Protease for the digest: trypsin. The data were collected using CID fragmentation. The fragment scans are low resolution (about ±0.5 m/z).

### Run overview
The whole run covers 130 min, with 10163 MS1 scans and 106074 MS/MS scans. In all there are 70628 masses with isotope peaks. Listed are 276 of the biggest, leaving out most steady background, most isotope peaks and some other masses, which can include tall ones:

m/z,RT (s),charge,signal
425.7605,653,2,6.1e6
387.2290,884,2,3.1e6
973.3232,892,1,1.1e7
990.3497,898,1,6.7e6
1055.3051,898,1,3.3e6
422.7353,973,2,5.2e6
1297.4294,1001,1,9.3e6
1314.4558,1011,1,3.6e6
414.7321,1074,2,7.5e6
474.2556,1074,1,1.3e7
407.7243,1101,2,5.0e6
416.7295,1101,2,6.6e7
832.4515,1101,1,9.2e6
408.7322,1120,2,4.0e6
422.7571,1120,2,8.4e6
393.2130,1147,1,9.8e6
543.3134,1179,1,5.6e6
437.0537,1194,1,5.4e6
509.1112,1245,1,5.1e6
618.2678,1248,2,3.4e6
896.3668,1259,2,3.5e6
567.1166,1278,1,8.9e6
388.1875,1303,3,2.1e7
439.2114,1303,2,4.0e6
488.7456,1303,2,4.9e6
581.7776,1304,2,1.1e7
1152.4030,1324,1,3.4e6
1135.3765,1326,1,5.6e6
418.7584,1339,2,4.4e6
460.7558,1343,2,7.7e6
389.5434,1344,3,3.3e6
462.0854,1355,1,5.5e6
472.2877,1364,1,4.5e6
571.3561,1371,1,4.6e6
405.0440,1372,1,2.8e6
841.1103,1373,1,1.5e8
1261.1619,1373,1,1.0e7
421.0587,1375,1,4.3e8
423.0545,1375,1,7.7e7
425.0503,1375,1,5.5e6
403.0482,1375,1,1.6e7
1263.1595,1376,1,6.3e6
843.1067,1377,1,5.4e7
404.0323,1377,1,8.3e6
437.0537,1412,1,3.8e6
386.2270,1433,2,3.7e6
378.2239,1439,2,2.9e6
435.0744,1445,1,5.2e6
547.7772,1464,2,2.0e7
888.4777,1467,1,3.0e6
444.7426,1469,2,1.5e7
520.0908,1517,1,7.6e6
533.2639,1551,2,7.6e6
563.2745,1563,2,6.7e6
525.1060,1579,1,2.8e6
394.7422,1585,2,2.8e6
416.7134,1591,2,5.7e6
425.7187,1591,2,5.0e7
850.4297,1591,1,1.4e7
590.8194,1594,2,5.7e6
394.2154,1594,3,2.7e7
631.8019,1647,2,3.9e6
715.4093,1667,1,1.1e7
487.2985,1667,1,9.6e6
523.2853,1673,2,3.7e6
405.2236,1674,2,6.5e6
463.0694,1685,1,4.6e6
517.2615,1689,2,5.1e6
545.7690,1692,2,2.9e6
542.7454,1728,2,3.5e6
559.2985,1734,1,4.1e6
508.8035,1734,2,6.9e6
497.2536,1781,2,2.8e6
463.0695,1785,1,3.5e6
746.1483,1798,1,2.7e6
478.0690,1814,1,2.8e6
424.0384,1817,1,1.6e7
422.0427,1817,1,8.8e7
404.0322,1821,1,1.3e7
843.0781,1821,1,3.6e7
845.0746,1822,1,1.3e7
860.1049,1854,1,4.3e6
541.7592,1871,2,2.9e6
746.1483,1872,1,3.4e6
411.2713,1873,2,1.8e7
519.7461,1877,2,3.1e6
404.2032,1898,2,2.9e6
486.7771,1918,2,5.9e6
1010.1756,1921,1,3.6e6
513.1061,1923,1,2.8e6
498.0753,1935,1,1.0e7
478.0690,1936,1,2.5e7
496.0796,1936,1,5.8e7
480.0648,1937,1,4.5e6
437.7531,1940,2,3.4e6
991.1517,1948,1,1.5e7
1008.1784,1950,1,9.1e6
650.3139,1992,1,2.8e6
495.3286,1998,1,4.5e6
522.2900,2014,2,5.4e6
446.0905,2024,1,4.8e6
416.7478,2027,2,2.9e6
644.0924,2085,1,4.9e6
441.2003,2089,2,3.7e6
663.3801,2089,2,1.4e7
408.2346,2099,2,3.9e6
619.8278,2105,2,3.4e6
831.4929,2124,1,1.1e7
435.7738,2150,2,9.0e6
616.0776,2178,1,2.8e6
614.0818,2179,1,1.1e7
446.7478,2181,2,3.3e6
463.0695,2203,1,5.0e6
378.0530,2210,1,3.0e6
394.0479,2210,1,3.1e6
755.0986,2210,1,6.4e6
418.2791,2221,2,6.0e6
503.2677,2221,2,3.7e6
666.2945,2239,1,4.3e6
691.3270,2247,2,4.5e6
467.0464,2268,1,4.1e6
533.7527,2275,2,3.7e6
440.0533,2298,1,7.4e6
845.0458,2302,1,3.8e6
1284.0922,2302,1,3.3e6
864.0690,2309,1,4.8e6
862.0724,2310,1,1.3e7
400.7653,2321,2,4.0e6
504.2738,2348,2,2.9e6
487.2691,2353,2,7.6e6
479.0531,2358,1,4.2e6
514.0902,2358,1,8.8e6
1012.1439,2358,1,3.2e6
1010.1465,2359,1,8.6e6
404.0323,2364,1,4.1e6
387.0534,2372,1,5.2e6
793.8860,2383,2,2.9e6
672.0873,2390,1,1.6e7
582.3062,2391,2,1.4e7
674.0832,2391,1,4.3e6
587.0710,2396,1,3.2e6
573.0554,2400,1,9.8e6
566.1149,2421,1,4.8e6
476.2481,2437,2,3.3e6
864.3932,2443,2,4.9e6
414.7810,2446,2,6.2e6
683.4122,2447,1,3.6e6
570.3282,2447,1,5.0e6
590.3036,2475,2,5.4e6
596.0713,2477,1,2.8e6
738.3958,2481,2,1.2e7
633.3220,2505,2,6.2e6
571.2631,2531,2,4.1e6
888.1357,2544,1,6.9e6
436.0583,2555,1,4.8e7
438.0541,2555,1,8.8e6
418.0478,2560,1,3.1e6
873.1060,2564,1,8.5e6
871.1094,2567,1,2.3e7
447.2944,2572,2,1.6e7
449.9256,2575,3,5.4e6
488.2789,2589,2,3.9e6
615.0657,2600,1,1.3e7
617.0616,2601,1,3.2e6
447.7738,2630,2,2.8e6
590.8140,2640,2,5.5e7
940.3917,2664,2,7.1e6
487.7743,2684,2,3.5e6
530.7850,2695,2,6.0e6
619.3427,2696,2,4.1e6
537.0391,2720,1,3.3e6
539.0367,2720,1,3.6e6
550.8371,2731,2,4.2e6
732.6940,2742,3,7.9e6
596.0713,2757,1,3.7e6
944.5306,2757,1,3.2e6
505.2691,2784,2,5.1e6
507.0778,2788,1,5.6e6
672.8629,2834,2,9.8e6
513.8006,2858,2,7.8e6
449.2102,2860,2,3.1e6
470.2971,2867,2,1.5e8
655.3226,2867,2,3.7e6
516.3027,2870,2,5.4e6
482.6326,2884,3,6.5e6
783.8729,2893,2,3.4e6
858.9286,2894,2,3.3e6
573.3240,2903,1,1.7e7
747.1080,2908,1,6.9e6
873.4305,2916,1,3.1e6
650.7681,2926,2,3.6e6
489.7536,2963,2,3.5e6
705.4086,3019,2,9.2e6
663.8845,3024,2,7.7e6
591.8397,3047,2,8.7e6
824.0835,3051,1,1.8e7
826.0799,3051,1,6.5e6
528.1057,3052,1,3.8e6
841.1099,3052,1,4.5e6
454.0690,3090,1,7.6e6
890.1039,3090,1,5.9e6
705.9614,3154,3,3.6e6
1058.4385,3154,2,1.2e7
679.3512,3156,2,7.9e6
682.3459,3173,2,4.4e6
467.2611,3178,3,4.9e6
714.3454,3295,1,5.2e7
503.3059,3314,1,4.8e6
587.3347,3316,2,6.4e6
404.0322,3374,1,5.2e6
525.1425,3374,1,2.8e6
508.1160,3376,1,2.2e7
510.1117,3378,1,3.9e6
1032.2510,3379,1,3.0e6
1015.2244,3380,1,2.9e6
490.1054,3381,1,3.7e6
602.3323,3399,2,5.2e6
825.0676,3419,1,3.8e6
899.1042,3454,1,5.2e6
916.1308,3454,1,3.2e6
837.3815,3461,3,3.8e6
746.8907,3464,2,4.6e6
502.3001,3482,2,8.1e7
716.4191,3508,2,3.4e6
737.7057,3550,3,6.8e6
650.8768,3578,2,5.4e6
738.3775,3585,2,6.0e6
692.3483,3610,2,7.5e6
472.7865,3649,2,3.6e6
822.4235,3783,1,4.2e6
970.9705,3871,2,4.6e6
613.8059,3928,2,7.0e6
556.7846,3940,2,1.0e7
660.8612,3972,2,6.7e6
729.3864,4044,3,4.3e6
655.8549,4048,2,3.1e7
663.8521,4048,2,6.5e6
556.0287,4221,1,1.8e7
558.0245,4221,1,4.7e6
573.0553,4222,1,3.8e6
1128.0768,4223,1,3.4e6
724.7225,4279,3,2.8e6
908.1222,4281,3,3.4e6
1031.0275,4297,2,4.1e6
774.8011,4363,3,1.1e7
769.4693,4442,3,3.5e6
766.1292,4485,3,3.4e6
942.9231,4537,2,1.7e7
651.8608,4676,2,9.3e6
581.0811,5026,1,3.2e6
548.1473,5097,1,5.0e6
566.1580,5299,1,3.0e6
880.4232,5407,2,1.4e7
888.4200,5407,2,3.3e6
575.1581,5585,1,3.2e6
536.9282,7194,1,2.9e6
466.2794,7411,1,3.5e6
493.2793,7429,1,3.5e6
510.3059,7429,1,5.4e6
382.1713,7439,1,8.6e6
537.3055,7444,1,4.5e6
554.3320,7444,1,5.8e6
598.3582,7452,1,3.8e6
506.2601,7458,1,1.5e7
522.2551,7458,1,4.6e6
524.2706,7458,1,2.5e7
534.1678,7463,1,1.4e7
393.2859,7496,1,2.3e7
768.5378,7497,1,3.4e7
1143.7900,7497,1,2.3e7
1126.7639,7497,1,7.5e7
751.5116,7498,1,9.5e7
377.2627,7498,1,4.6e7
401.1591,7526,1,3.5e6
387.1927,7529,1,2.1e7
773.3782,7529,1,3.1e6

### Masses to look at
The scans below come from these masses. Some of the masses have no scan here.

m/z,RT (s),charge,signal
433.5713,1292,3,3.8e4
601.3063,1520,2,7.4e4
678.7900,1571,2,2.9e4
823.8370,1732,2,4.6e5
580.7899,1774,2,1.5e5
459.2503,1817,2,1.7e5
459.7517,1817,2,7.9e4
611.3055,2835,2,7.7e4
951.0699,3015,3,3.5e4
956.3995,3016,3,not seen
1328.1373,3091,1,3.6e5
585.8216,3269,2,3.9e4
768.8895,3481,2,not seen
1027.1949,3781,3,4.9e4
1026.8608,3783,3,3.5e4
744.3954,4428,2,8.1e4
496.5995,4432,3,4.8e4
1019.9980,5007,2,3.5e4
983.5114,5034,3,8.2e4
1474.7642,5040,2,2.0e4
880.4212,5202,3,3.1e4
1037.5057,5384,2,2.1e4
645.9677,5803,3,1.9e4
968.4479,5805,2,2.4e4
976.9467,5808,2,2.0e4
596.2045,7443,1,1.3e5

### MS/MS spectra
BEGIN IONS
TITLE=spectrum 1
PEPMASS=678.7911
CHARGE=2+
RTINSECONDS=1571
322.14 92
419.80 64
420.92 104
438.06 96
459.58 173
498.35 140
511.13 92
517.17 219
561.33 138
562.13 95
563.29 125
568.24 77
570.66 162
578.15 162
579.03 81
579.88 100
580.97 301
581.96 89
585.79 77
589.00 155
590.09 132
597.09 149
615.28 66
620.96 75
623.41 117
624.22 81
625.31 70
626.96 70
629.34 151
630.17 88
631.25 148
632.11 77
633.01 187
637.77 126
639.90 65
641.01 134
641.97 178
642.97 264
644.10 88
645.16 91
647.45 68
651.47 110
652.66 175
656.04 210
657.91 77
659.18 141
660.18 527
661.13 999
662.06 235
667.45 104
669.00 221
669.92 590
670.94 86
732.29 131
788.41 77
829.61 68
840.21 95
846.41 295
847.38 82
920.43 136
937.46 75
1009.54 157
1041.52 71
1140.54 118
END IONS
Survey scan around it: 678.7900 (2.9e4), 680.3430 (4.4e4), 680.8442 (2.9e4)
Peak annotations: 517.17 y5; 631.25 y6; 732.29 y7; 846.41 y8; 1009.54 y9; 1140.54 y10; 511.13 b4; 840.21 b7; 937.46 b8; 920.43 b8-NH3; 669.92 precursor-H2O++; 632.11 y6 iso1; 847.38 y8 iso1
Rank 1: TDMYNTNPDGTK, secure, 99%

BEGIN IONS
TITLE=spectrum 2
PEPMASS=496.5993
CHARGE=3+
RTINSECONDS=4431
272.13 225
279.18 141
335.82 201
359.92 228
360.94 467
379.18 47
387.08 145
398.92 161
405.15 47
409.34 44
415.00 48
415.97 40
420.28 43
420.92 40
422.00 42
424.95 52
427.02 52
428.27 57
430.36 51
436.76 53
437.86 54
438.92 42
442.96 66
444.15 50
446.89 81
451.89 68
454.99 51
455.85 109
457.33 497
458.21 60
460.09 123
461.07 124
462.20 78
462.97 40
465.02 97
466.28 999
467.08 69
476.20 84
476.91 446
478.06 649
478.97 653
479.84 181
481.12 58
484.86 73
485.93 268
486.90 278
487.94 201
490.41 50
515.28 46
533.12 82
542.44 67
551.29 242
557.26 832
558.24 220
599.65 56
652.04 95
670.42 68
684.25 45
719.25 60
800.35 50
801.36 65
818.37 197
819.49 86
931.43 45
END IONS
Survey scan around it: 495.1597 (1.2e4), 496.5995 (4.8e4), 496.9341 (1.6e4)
Peak annotations: 272.13 y2; 387.08 y3; 557.26 y5; 279.18 y5++; 670.42 y6; 335.82 y6++; 478.06 y9++; 652.04 y12++; 533.12 b5; 719.25 b7; 818.37 b8; 931.43 b9; 466.28 b9++; 551.29 b11++; 515.28 b5-H2O; 457.33 b9-H2O++; 485.93 b10-H2O++; 558.24 y5 iso1; 819.49 b8 iso1
Rank 1: ANTFVGEVLGLDPR, secure, 99%

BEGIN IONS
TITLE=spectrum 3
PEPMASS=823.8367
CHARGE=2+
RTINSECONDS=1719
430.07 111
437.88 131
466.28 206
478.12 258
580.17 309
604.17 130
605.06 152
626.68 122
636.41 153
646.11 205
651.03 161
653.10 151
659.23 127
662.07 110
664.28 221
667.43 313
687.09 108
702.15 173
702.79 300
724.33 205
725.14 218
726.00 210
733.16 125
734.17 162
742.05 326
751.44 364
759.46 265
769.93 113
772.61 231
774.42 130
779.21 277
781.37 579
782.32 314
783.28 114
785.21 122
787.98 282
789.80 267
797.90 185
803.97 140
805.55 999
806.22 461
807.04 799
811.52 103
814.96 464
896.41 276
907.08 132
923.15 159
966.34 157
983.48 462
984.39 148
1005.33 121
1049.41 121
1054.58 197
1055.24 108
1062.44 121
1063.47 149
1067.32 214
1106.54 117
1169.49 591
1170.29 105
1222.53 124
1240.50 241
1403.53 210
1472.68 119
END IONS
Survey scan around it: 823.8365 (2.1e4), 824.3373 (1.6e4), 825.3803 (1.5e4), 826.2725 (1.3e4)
Peak annotations: 466.28 y3; 580.17 y4; 667.43 y5; 724.33 y6; 781.37 y7; 896.41 y8; 983.48 y9; 1054.58 y10; 1169.49 y11; 1240.50 y12; 1403.53 y13; 702.79 y13++; 478.12 b4; 664.28 b6; 751.44 b7; 923.15 b9; 1067.32 b11; 1472.68 b14; 1222.53 y12-H2O; 646.11 b6-H2O; 733.16 b7-H2O; 734.17 b7-NH3; 1049.41 b11-H2O; 636.41 a6; 814.96 precursor-H2O++; 782.32 y7 iso1; 984.39 y9 iso1; 1170.29 y11 iso1
Rank 1: DQYADASDGGSNYQR, secure, 99%

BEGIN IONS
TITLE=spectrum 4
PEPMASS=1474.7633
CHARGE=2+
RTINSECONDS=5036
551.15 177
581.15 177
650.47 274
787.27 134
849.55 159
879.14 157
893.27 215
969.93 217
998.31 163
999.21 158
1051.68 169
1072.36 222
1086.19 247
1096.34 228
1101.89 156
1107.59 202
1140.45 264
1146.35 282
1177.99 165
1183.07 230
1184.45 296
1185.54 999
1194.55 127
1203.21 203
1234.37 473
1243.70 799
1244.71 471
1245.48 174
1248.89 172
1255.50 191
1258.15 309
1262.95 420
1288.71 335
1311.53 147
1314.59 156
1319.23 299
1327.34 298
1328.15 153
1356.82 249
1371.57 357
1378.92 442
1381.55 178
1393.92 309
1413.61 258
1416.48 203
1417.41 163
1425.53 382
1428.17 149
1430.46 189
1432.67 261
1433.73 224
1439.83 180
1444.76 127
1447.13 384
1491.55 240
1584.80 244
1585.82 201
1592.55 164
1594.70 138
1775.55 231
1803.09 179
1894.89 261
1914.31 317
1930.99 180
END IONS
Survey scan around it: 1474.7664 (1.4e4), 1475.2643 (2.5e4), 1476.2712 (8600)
Peak annotations: 650.47 y7; 1243.70 y13; 1356.82 y14; 1584.80 y16; 1803.09 b17; 1930.99 b18; 1072.36 b10-NH3; 1244.71 y13 iso1; 1585.82 y16 iso1
Rank 1: LQDIFSQLGSSSTIDLPQVAVVGSQSSGK, uncertain, 60%

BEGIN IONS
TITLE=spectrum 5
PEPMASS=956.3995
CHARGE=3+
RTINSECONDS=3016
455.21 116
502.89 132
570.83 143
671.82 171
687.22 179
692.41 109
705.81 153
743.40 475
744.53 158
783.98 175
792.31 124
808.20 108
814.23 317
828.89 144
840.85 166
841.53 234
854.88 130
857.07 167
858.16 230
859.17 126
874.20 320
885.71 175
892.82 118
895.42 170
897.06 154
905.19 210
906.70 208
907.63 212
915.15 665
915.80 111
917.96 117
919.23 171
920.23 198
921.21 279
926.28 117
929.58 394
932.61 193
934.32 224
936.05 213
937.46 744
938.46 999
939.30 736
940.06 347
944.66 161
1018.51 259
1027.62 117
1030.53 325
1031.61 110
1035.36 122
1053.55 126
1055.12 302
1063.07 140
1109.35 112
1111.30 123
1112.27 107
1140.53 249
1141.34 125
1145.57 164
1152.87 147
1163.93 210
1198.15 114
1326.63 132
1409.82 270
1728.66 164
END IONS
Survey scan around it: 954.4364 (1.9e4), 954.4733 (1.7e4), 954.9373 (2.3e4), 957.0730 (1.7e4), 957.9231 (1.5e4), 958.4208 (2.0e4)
Peak annotations: 455.21 y5; 743.40 y9; 814.23 y10; 1140.53 y14; 570.83 y14++; 1326.63 y16; 1030.53 y23++; 808.20 b8; 828.89 b16++; 1027.62 b21++; 1063.07 b22++; 1163.93 b25++; 1198.15 b26-H2O++; 1018.51 b21-H2O++ or b10-H2O; 744.53 y9 iso1; 1141.34 y14 iso1
Rank 1: MYQGAGAEMPGGM[+15.9949]DEDAPASAAGGSSGPGPK, favoured, 80% / MYQGAGAEM[+15.9949]PGGMDEDAPASAAGGSSGPGPK, outside chance, 10%
The fragments leave the site open.

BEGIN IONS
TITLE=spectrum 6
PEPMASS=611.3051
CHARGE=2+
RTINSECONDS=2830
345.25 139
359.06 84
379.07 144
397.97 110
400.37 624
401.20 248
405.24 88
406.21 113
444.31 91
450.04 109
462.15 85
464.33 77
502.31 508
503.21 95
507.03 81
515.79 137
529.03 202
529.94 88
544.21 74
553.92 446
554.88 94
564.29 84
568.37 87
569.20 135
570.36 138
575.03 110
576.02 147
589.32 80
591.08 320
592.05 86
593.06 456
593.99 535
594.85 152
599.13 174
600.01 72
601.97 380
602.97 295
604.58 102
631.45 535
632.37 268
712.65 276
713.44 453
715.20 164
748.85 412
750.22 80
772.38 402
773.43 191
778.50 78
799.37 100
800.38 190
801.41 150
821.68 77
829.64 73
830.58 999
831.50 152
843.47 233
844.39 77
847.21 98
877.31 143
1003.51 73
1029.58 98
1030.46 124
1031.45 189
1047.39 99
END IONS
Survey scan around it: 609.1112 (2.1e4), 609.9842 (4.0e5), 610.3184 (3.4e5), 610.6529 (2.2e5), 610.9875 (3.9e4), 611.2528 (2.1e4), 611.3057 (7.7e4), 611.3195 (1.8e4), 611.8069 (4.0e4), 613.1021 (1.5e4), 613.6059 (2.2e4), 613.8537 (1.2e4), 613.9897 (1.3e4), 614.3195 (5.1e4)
Peak annotations: 345.25 y3; 444.31 y4; 715.20 y7; 772.38 y8; 843.47 y9; 1003.51 y10; 502.31 y10++; 576.02 y11++; 379.07 b3; 450.04 b4; 507.03 b5; 564.29 b6; 778.50 b8; 877.31 b9; 1047.39 b11; 601.97 precursor-H2O++; 773.43 y8 iso1; 844.39 y9 iso1
Rank 1: AFC[+57.0215]AGGDVVGLR, secure, 99%

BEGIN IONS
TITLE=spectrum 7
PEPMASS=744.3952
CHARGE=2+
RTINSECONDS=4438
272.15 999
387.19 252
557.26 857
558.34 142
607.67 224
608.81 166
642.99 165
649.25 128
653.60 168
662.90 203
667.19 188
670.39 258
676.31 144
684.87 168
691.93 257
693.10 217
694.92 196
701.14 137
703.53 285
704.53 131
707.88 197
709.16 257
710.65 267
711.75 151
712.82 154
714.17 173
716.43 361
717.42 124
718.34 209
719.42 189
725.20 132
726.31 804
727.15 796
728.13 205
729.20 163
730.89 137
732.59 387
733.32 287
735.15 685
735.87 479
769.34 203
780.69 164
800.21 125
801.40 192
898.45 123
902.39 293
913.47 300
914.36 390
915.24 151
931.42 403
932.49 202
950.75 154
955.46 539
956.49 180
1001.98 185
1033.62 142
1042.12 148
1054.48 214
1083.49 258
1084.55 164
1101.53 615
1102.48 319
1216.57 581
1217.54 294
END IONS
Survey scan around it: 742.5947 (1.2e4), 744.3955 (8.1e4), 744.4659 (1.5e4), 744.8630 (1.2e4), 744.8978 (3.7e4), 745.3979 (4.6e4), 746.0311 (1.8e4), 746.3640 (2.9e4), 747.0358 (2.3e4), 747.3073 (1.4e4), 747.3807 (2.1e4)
Same neutral mass as scan 2, in a different charge state and at about the same time. Recurring here: scan 2's b9, y2, y3, y5 and y6.
Peak annotations: 272.15 y2; 387.19 y3; 557.26 y5; 670.39 y6; 769.34 y7; 898.45 y8; 955.46 y9; 1054.48 y10; 931.42 b9; 1101.53 b11; 1216.57 b12; 801.40 b8-NH3; 913.47 b9-H2O; 1083.49 b11-H2O; 735.15 precursor-H2O++; 558.34 y5 iso1; 932.49 b9 iso1; 956.49 y9 iso1; 1102.48 b11 iso1; 1217.54 b12 iso1
Rank 1: ANTFVGEVLGLDPR, secure, 99%

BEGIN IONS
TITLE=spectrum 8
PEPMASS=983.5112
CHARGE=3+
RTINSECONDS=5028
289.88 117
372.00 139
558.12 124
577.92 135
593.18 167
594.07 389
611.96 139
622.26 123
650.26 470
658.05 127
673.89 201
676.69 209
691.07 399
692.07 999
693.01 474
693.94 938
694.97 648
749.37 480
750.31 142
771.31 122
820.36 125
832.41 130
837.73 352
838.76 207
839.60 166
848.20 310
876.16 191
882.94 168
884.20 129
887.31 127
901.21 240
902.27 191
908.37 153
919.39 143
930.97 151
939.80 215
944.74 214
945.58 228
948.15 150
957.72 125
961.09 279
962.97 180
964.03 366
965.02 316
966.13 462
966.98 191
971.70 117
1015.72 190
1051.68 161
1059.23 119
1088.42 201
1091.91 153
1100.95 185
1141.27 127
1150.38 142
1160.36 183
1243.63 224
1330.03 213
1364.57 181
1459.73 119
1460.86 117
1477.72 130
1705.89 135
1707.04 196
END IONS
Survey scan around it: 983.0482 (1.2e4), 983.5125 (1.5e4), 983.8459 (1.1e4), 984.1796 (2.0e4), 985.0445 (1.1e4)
Peak annotations: 593.18 y6; 650.26 y7; 749.37 y8; 919.39 y10; 1243.63 y13; 622.26 y13++; 887.31 y18++; 930.97 y19++; 1059.23 y22++; 832.41 b7; 945.58 b8; 1364.57 b13; 1477.72 b14; 1705.89 b16; 966.13 b18++; 1015.72 b19++; 1100.95 b21++; 1150.38 b22++; 1330.03 b26++; 1459.73 b14-H2O; 1141.27 b22-H2O++; 750.31 y8 iso1; 1460.86 b14-H2O iso1
Rank 1: LQDIFSQLGSSSTIDLPQVAVVGSQSSGK, probable, 90%

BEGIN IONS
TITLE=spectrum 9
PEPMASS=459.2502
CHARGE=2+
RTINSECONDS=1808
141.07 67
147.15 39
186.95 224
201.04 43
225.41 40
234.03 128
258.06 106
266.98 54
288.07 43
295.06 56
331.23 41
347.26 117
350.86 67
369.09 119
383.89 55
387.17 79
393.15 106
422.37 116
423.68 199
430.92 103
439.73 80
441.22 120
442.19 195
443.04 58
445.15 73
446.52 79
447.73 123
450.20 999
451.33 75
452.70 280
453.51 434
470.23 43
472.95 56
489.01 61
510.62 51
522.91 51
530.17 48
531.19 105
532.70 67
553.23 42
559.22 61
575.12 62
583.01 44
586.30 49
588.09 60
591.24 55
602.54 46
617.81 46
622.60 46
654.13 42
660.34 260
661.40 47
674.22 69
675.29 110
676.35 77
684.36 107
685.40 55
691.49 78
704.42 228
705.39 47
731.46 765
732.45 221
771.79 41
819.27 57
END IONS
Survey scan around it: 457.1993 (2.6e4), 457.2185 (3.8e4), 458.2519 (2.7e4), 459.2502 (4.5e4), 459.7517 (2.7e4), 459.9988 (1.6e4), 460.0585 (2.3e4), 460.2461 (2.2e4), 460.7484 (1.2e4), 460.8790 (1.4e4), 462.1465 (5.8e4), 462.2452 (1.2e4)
Peak annotations: 147.15 y1; 234.03 y2; 347.26 y3; 531.19 y5; 660.34 y6; 731.46 y7; 430.92 y8++; 186.95 b2; 258.06 b3; 387.17 b4; 684.36 b7; 442.19 y4-H2O; 369.09 b4-H2O; 553.23 b6-H2O; 450.20 precursor-H2O++; 443.04 y4-H2O iso1; 661.40 y6 iso1; 685.40 b7 iso1; 732.45 y7 iso1
Rank 1: GEAEAILSK, probable, 95%

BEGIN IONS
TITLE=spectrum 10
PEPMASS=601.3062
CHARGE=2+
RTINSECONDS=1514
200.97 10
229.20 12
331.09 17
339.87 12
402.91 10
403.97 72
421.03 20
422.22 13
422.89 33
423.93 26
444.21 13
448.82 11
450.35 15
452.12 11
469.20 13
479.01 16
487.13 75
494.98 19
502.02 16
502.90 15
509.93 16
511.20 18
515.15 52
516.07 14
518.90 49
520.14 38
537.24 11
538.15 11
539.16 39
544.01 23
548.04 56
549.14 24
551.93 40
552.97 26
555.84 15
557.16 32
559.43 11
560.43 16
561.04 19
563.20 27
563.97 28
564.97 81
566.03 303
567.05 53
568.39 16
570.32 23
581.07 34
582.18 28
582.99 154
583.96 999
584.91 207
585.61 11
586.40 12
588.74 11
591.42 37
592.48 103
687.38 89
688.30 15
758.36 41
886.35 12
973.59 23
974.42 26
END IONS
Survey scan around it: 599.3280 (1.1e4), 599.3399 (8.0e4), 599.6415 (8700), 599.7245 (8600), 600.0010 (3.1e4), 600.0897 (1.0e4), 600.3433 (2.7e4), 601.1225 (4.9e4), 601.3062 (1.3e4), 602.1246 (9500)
Peak annotations: 687.38 y7; 758.36 y8; 973.59 y10; 544.01 y11++; 515.15 b5; 592.48 precursor-H2O++; 516.07 b5 iso1; 688.30 y7 iso1
Rank 1: DISQAPSTASPK, probable, 85%

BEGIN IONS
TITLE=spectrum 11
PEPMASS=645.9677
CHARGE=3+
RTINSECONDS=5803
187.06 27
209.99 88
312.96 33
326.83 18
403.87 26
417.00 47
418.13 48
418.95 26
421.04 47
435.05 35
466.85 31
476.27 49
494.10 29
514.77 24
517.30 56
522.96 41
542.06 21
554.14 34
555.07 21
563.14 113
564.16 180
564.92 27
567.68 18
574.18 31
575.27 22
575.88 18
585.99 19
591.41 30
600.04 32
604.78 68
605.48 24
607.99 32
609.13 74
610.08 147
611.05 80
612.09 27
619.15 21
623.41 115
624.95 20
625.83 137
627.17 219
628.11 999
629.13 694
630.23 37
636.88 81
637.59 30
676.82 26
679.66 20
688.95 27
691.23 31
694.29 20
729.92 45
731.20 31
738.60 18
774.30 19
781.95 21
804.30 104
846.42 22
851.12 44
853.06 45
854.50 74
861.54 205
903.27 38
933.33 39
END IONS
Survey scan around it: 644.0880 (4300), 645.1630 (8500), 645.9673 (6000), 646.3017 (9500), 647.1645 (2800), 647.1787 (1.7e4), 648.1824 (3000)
Peak annotations: 517.30 y8++; 623.41 y10++; 861.54 y14++; 691.23 b6; 476.27 y4-H2O; 574.18 b5-H2O; 187.06 a2; 564.16 a5; 804.30 y6 or b7
Rank 1: DVMDMVLVTQYFDTMK, probable, 90%

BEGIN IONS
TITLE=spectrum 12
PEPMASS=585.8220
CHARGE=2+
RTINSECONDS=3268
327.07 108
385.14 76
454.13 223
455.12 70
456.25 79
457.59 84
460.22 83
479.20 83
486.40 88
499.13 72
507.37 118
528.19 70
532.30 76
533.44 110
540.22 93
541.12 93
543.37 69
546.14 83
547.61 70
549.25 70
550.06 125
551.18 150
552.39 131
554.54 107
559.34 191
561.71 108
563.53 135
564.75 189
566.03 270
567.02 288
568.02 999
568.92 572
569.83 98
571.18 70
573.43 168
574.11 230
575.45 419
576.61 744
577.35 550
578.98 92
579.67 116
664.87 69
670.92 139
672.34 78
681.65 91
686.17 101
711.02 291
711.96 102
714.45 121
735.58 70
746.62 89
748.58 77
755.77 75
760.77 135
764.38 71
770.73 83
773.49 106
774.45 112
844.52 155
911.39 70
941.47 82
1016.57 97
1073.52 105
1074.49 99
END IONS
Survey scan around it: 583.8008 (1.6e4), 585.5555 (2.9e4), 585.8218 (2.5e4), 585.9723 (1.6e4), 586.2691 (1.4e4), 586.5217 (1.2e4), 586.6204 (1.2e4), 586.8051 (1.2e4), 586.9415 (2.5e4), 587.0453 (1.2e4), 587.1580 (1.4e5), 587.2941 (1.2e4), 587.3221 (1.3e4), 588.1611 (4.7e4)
Peak annotations: 559.34 y5; 672.34 y6; 773.49 y7; 844.52 y8; 1016.57 y10; 1073.52 y11; 327.07 b4; 499.13 b6; 911.39 b10; 576.61 precursor-H2O++
Rank 1: PGGDATLGELLK, secure, 99%

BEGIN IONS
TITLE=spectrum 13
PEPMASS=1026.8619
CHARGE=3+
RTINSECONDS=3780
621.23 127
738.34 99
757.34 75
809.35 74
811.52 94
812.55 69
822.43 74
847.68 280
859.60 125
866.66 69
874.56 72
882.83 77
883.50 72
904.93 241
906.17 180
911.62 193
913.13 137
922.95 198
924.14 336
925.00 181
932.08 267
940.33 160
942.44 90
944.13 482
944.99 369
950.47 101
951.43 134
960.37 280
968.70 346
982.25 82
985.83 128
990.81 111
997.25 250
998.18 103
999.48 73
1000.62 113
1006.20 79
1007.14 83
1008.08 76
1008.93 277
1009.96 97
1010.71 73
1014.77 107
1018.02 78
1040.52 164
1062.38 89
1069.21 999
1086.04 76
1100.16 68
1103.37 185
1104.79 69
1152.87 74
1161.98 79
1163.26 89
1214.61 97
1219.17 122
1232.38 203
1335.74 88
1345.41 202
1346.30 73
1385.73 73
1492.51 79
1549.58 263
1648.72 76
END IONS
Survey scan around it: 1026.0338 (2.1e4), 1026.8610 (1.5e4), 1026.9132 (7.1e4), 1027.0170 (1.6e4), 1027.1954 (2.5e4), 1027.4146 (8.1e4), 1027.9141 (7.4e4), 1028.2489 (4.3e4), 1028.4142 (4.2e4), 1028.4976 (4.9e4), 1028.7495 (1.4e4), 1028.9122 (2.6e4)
Peak annotations: 874.56 y9; 847.68 y20++; 911.62 y22++; 940.33 y23++; 968.70 y24++; 997.25 y25++; 1040.52 y26++; 1069.21 y27++; 1161.98 y29++; 942.44 b9; 999.48 b10; 1385.73 b16; 1103.37 b27++; 738.34 b7-H2O
Rank 1: SVDDLILSVGSGGGGAPAAAAAAPAAGGAAAAEEKK, probable, 90%

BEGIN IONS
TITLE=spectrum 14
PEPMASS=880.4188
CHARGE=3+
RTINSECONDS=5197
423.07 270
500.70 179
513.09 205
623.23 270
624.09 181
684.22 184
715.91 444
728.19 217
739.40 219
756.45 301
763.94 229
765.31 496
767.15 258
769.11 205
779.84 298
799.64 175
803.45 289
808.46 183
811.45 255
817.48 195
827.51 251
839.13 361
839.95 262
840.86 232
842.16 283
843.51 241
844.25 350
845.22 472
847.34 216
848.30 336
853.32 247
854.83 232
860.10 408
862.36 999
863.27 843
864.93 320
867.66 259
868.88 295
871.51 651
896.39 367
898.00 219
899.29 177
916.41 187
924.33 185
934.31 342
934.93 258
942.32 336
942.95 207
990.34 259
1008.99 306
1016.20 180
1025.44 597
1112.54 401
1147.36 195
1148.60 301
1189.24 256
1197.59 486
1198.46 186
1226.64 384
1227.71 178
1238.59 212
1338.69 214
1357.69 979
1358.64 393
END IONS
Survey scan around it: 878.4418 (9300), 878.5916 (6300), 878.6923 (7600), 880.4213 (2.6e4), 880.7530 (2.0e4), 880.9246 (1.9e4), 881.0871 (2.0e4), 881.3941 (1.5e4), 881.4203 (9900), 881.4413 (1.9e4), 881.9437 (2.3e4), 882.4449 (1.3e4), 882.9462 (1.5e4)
Peak annotations: 623.23 y5; 896.39 y8; 942.32 y17++; 756.45 b7; 827.51 b8; 808.46 b15++; 916.41 b17++; 1008.99 b19++; 1197.59 b22++; 739.40 b7-NH3; 924.33 b9-NH3; 763.94 b14-H2O++
Rank 1: VENQEGVANFDDILAQSDAFMVAR, probable, 90%

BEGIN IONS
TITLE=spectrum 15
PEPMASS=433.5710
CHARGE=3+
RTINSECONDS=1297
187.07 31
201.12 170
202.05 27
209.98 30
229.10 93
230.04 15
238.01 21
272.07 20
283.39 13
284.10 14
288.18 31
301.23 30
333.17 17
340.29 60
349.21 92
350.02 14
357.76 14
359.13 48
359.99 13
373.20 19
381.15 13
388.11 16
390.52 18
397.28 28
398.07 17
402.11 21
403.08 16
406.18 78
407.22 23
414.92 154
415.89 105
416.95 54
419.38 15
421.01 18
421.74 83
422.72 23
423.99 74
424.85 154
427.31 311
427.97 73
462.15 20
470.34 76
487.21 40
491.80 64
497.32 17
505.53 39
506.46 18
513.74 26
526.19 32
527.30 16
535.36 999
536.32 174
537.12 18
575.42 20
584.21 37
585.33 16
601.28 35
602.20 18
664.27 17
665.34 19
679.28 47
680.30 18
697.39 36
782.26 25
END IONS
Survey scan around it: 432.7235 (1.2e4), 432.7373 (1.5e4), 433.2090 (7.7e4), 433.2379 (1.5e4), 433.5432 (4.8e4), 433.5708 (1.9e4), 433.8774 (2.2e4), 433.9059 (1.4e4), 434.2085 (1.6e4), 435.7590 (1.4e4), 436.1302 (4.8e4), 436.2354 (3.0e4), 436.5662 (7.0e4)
Peak annotations: 272.07 y2; 359.13 y3; 487.21 y4; 601.28 y5; 697.39 b7; 349.21 b7++; 406.18 b8++; 427.31 precursor-H2O+++; 359.99 y3 iso1; 602.20 y5 iso1
Rank 1: RPGSVSLNQSPR at M+1, secure, 99%

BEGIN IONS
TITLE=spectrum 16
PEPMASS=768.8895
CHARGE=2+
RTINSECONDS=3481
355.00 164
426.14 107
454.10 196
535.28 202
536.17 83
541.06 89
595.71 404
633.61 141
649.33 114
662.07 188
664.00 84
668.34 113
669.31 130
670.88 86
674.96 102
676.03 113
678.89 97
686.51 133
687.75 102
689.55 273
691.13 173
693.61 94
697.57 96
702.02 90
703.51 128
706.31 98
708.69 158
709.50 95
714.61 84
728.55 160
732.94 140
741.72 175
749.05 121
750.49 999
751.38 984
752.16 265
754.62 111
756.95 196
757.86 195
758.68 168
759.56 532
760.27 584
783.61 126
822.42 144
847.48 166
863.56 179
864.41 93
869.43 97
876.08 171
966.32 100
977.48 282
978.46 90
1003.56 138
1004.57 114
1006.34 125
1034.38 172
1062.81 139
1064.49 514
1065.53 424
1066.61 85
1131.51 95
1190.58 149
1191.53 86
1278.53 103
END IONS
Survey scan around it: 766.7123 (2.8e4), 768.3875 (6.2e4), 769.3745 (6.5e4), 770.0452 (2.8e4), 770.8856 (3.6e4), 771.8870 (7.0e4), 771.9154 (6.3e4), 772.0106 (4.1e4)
Peak annotations: 535.28 y4; 649.33 y5; 750.49 y6; 863.56 y7; 977.48 y8; 1064.49 y9; 1278.53 y11; 355.00 b3-H2O; 454.10 b4-H2O; 869.43 b8-H2O; 1131.51 b10-NH3; 759.56 precursor-H2O++; 760.27 precursor-NH3++; 536.17 y4 iso1; 864.41 y7 iso1; 978.46 y8 iso1; 1065.53 y9 iso1
Rank 1: EQDVSNLTNFIQK at M+1, secure, 99%

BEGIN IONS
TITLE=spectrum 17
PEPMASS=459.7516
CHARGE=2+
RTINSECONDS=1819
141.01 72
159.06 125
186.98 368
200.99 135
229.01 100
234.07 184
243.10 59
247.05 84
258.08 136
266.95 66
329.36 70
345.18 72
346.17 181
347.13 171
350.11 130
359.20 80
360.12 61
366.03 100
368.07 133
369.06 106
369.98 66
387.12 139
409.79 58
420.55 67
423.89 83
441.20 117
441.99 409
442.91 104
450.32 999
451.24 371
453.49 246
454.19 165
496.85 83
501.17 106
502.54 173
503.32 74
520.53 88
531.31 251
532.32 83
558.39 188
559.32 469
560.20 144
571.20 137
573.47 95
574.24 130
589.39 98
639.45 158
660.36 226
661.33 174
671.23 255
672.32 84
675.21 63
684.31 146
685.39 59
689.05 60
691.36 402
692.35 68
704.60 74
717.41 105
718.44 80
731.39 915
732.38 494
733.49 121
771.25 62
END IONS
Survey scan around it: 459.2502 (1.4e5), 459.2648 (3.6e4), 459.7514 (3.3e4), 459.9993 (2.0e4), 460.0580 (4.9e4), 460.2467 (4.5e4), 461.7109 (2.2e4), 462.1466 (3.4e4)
Peak annotations: 234.07 y2; 531.31 y5; 660.36 y6; 731.39 y7; 186.98 b2; 258.08 b3; 387.12 b4; 571.20 b6; 684.31 b7; 771.25 b8; 159.06 a2; 359.20 a4; 450.32 precursor-H2O++; 532.32 y5 iso1; 685.39 b7 iso1; 732.38 y7 iso1
Rank 1: GEAEAILSK at M+1, secure, 99%

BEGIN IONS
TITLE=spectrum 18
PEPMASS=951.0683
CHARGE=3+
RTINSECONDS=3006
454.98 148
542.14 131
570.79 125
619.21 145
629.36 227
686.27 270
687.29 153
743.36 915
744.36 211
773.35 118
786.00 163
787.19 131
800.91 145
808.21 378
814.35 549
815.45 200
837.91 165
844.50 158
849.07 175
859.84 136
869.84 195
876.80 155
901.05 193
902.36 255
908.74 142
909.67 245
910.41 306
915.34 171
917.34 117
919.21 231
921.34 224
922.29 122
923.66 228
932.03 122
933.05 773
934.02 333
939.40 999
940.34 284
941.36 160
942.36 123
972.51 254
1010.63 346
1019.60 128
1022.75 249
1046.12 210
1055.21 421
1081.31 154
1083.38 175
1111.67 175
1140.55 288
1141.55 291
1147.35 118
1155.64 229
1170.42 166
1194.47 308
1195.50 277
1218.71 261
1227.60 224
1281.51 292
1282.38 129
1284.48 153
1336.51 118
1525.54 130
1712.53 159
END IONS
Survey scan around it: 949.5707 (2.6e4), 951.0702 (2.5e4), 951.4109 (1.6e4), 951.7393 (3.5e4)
Peak annotations: 542.14 y6; 629.36 y7; 686.27 y8; 743.36 y9; 814.35 y10; 972.51 y12; 1140.55 y14; 570.79 y14++; 786.00 y18++; 908.74 y21++; 1022.75 y23++; 808.21 b8; 939.40 b9; 1281.51 b13; 1525.54 b15; 1019.60 b21++; 1055.21 b22++; 1083.38 b23++; 1155.64 b25++; 1227.60 b27++; 921.34 b9-H2O; 1010.63 b21-H2O++; 1046.12 b22-H2O++; 1218.71 b27-H2O++; 687.29 y8 iso1; 744.36 y9 iso1; 815.45 y10 iso1; 1282.38 b13 iso1
Rank 1: MYQGAGAEMPGGMDEDAPASAAGGSSGPGPK, probable, 90%

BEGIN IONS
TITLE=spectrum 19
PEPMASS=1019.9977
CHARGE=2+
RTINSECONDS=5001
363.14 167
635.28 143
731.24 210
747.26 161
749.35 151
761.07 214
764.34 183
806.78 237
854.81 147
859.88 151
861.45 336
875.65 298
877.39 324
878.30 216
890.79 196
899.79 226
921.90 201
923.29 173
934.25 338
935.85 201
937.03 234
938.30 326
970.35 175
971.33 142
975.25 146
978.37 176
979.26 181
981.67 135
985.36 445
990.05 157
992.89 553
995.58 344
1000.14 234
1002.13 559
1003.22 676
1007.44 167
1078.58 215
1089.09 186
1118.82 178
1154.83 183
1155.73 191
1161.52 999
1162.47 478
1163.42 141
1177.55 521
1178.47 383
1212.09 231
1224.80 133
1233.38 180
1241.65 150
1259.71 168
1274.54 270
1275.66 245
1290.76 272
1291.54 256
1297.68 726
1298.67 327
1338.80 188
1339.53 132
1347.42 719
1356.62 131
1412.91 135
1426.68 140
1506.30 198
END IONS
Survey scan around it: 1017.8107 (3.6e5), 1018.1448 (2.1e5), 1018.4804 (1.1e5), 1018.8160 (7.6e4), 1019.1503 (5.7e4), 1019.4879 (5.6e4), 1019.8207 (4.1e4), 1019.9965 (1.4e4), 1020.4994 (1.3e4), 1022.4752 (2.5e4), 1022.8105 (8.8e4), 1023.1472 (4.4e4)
Peak annotations: 1161.52 y10; 1274.54 y11; 764.34 b6; 877.39 b7; 747.26 b6-NH3; 878.30 b7 iso1; 1162.47 y10 iso1; 1275.66 y11 iso1
Rank 1: LENFM[+15.9949]ILPNMESIDDIK at M+1, outside chance, 30% / LENFMILPNM[+15.9949]ESIDDIK at M+1, outside chance, 10%
The fragments leave the site open.

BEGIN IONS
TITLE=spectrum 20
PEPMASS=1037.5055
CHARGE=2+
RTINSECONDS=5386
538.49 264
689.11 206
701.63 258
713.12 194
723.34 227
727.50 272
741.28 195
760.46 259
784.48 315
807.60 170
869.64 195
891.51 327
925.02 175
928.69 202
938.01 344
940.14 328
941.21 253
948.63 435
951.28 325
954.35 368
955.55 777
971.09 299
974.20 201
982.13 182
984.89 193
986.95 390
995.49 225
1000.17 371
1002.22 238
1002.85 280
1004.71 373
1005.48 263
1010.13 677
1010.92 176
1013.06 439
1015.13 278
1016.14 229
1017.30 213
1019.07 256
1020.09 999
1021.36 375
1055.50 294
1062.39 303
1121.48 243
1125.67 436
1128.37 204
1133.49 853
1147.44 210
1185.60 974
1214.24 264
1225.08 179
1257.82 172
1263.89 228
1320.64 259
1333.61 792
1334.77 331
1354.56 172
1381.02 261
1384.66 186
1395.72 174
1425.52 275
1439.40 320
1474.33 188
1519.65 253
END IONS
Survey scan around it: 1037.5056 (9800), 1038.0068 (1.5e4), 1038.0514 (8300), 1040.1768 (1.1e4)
Peak annotations: none
Rank 1: unassigned

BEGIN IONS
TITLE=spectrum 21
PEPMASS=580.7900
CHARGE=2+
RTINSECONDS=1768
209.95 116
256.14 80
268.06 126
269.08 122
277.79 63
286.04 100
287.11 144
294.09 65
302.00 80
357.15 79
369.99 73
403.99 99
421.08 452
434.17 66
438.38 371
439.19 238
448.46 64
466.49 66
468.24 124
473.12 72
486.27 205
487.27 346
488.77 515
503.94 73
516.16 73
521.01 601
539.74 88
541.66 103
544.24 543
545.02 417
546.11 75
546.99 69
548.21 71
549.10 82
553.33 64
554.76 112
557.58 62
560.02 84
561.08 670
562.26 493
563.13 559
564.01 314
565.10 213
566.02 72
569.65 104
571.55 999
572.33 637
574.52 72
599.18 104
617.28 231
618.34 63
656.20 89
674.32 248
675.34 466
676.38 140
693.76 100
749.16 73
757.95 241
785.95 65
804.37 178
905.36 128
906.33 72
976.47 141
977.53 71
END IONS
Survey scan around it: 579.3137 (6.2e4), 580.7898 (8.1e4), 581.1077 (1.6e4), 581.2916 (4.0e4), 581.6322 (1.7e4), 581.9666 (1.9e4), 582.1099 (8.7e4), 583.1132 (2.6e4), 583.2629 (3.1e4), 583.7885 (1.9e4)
Peak annotations: 487.27 y4; 544.24 y5; 675.34 y6; 804.37 y7; 905.36 y8; 976.47 y9; 488.77 y9++; 256.14 b3; 357.15 b4; 486.27 b5; 617.28 b6; 674.32 b7; 468.24 b5-H2O; 571.55 precursor-H2O++; 618.34 b6 iso1; 676.38 y6 iso1; 906.33 y8 iso1; 977.53 y9 iso1
Rank 1: ALATEMGPNTR, secure, 99%

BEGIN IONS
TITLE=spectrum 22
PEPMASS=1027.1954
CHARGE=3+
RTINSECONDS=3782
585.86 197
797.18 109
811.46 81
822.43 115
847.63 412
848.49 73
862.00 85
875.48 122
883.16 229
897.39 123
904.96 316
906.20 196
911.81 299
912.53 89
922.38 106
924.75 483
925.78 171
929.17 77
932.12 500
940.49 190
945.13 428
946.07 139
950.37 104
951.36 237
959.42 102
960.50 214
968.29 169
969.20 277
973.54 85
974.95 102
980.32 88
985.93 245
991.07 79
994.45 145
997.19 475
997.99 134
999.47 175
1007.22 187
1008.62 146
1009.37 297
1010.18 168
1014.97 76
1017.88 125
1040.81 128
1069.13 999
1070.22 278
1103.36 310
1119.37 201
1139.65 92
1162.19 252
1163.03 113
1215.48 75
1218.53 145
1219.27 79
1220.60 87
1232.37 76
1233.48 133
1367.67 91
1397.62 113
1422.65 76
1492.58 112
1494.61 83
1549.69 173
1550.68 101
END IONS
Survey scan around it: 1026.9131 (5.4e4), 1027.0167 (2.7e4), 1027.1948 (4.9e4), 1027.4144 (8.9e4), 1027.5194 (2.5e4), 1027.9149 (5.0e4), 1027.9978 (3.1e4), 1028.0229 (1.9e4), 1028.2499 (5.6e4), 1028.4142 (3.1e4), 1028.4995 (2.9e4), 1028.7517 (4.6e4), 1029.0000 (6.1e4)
Peak annotations: 585.86 y13++; 847.63 y20++; 883.16 y21++; 911.81 y22++; 997.19 y25++; 1040.81 y26++; 1069.13 y27++; 1162.19 y29++; 1218.53 y30++; 999.47 b10; 1103.36 b27++; 1367.67 b16-H2O
Rank 1: SVDDLILSVGSGGGGAPAAAAAAPAAGGAAAAEEKK at M+1, probable, 90%

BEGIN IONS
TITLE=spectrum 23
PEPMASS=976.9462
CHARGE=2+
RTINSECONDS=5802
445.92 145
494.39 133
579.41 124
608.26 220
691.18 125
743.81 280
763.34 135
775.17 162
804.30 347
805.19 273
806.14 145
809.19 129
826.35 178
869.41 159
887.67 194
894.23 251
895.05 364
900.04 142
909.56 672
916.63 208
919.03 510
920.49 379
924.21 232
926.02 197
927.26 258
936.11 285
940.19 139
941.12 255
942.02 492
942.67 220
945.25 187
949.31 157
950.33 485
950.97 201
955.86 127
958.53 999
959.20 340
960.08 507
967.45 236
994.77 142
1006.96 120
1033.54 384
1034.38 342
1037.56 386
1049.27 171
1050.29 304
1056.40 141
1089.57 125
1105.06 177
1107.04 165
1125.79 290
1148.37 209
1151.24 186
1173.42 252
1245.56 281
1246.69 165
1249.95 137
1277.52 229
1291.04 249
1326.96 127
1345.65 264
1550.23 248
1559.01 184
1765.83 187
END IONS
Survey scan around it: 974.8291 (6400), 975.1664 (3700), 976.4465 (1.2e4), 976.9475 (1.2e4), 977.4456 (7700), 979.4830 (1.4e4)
Peak annotations: none
Rank 1: no peptide assigned

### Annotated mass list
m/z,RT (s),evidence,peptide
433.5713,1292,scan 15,RPGSVSLNQSPR at M+1
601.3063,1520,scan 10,DISQAPSTASPK
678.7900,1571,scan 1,TDMYNTNPDGTK
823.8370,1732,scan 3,DQYADASDGGSNYQR
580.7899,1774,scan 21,ALATEMGPNTR
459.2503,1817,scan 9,GEAEAILSK
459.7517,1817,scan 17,GEAEAILSK at M+1
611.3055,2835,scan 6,AFC[+57.0215]AGGDVVGLR
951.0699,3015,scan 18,MYQGAGAEMPGGMDEDAPASAAGGSSGPGPK
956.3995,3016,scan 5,MYQGAGAEMPGGM[+15.9949]DEDAPASAAGGSSGPGPK (site uncertain)
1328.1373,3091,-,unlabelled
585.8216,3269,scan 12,PGGDATLGELLK
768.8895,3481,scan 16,EQDVSNLTNFIQK at M+1
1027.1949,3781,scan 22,SVDDLILSVGSGGGGAPAAAAAAPAAGGAAAAEEKK at M+1
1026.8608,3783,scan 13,SVDDLILSVGSGGGGAPAAAAAAPAAGGAAAAEEKK
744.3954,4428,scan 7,ANTFVGEVLGLDPR
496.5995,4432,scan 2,ANTFVGEVLGLDPR
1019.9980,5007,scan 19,LENFM[+15.9949]ILPNMESIDDIK at M+1 (only a guess)
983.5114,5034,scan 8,LQDIFSQLGSSSTIDLPQVAVVGSQSSGK
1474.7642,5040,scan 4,LQDIFSQLGSSSTIDLPQVAVVGSQSSGK (uncertain)
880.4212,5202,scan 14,VENQEGVANFDDILAQSDAFMVAR
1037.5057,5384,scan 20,unlabelled
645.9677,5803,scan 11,DVMDMVLVTQYFDTMK
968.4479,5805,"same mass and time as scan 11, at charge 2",DVMDMVLVTQYFDTMK
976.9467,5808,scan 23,unlabelled
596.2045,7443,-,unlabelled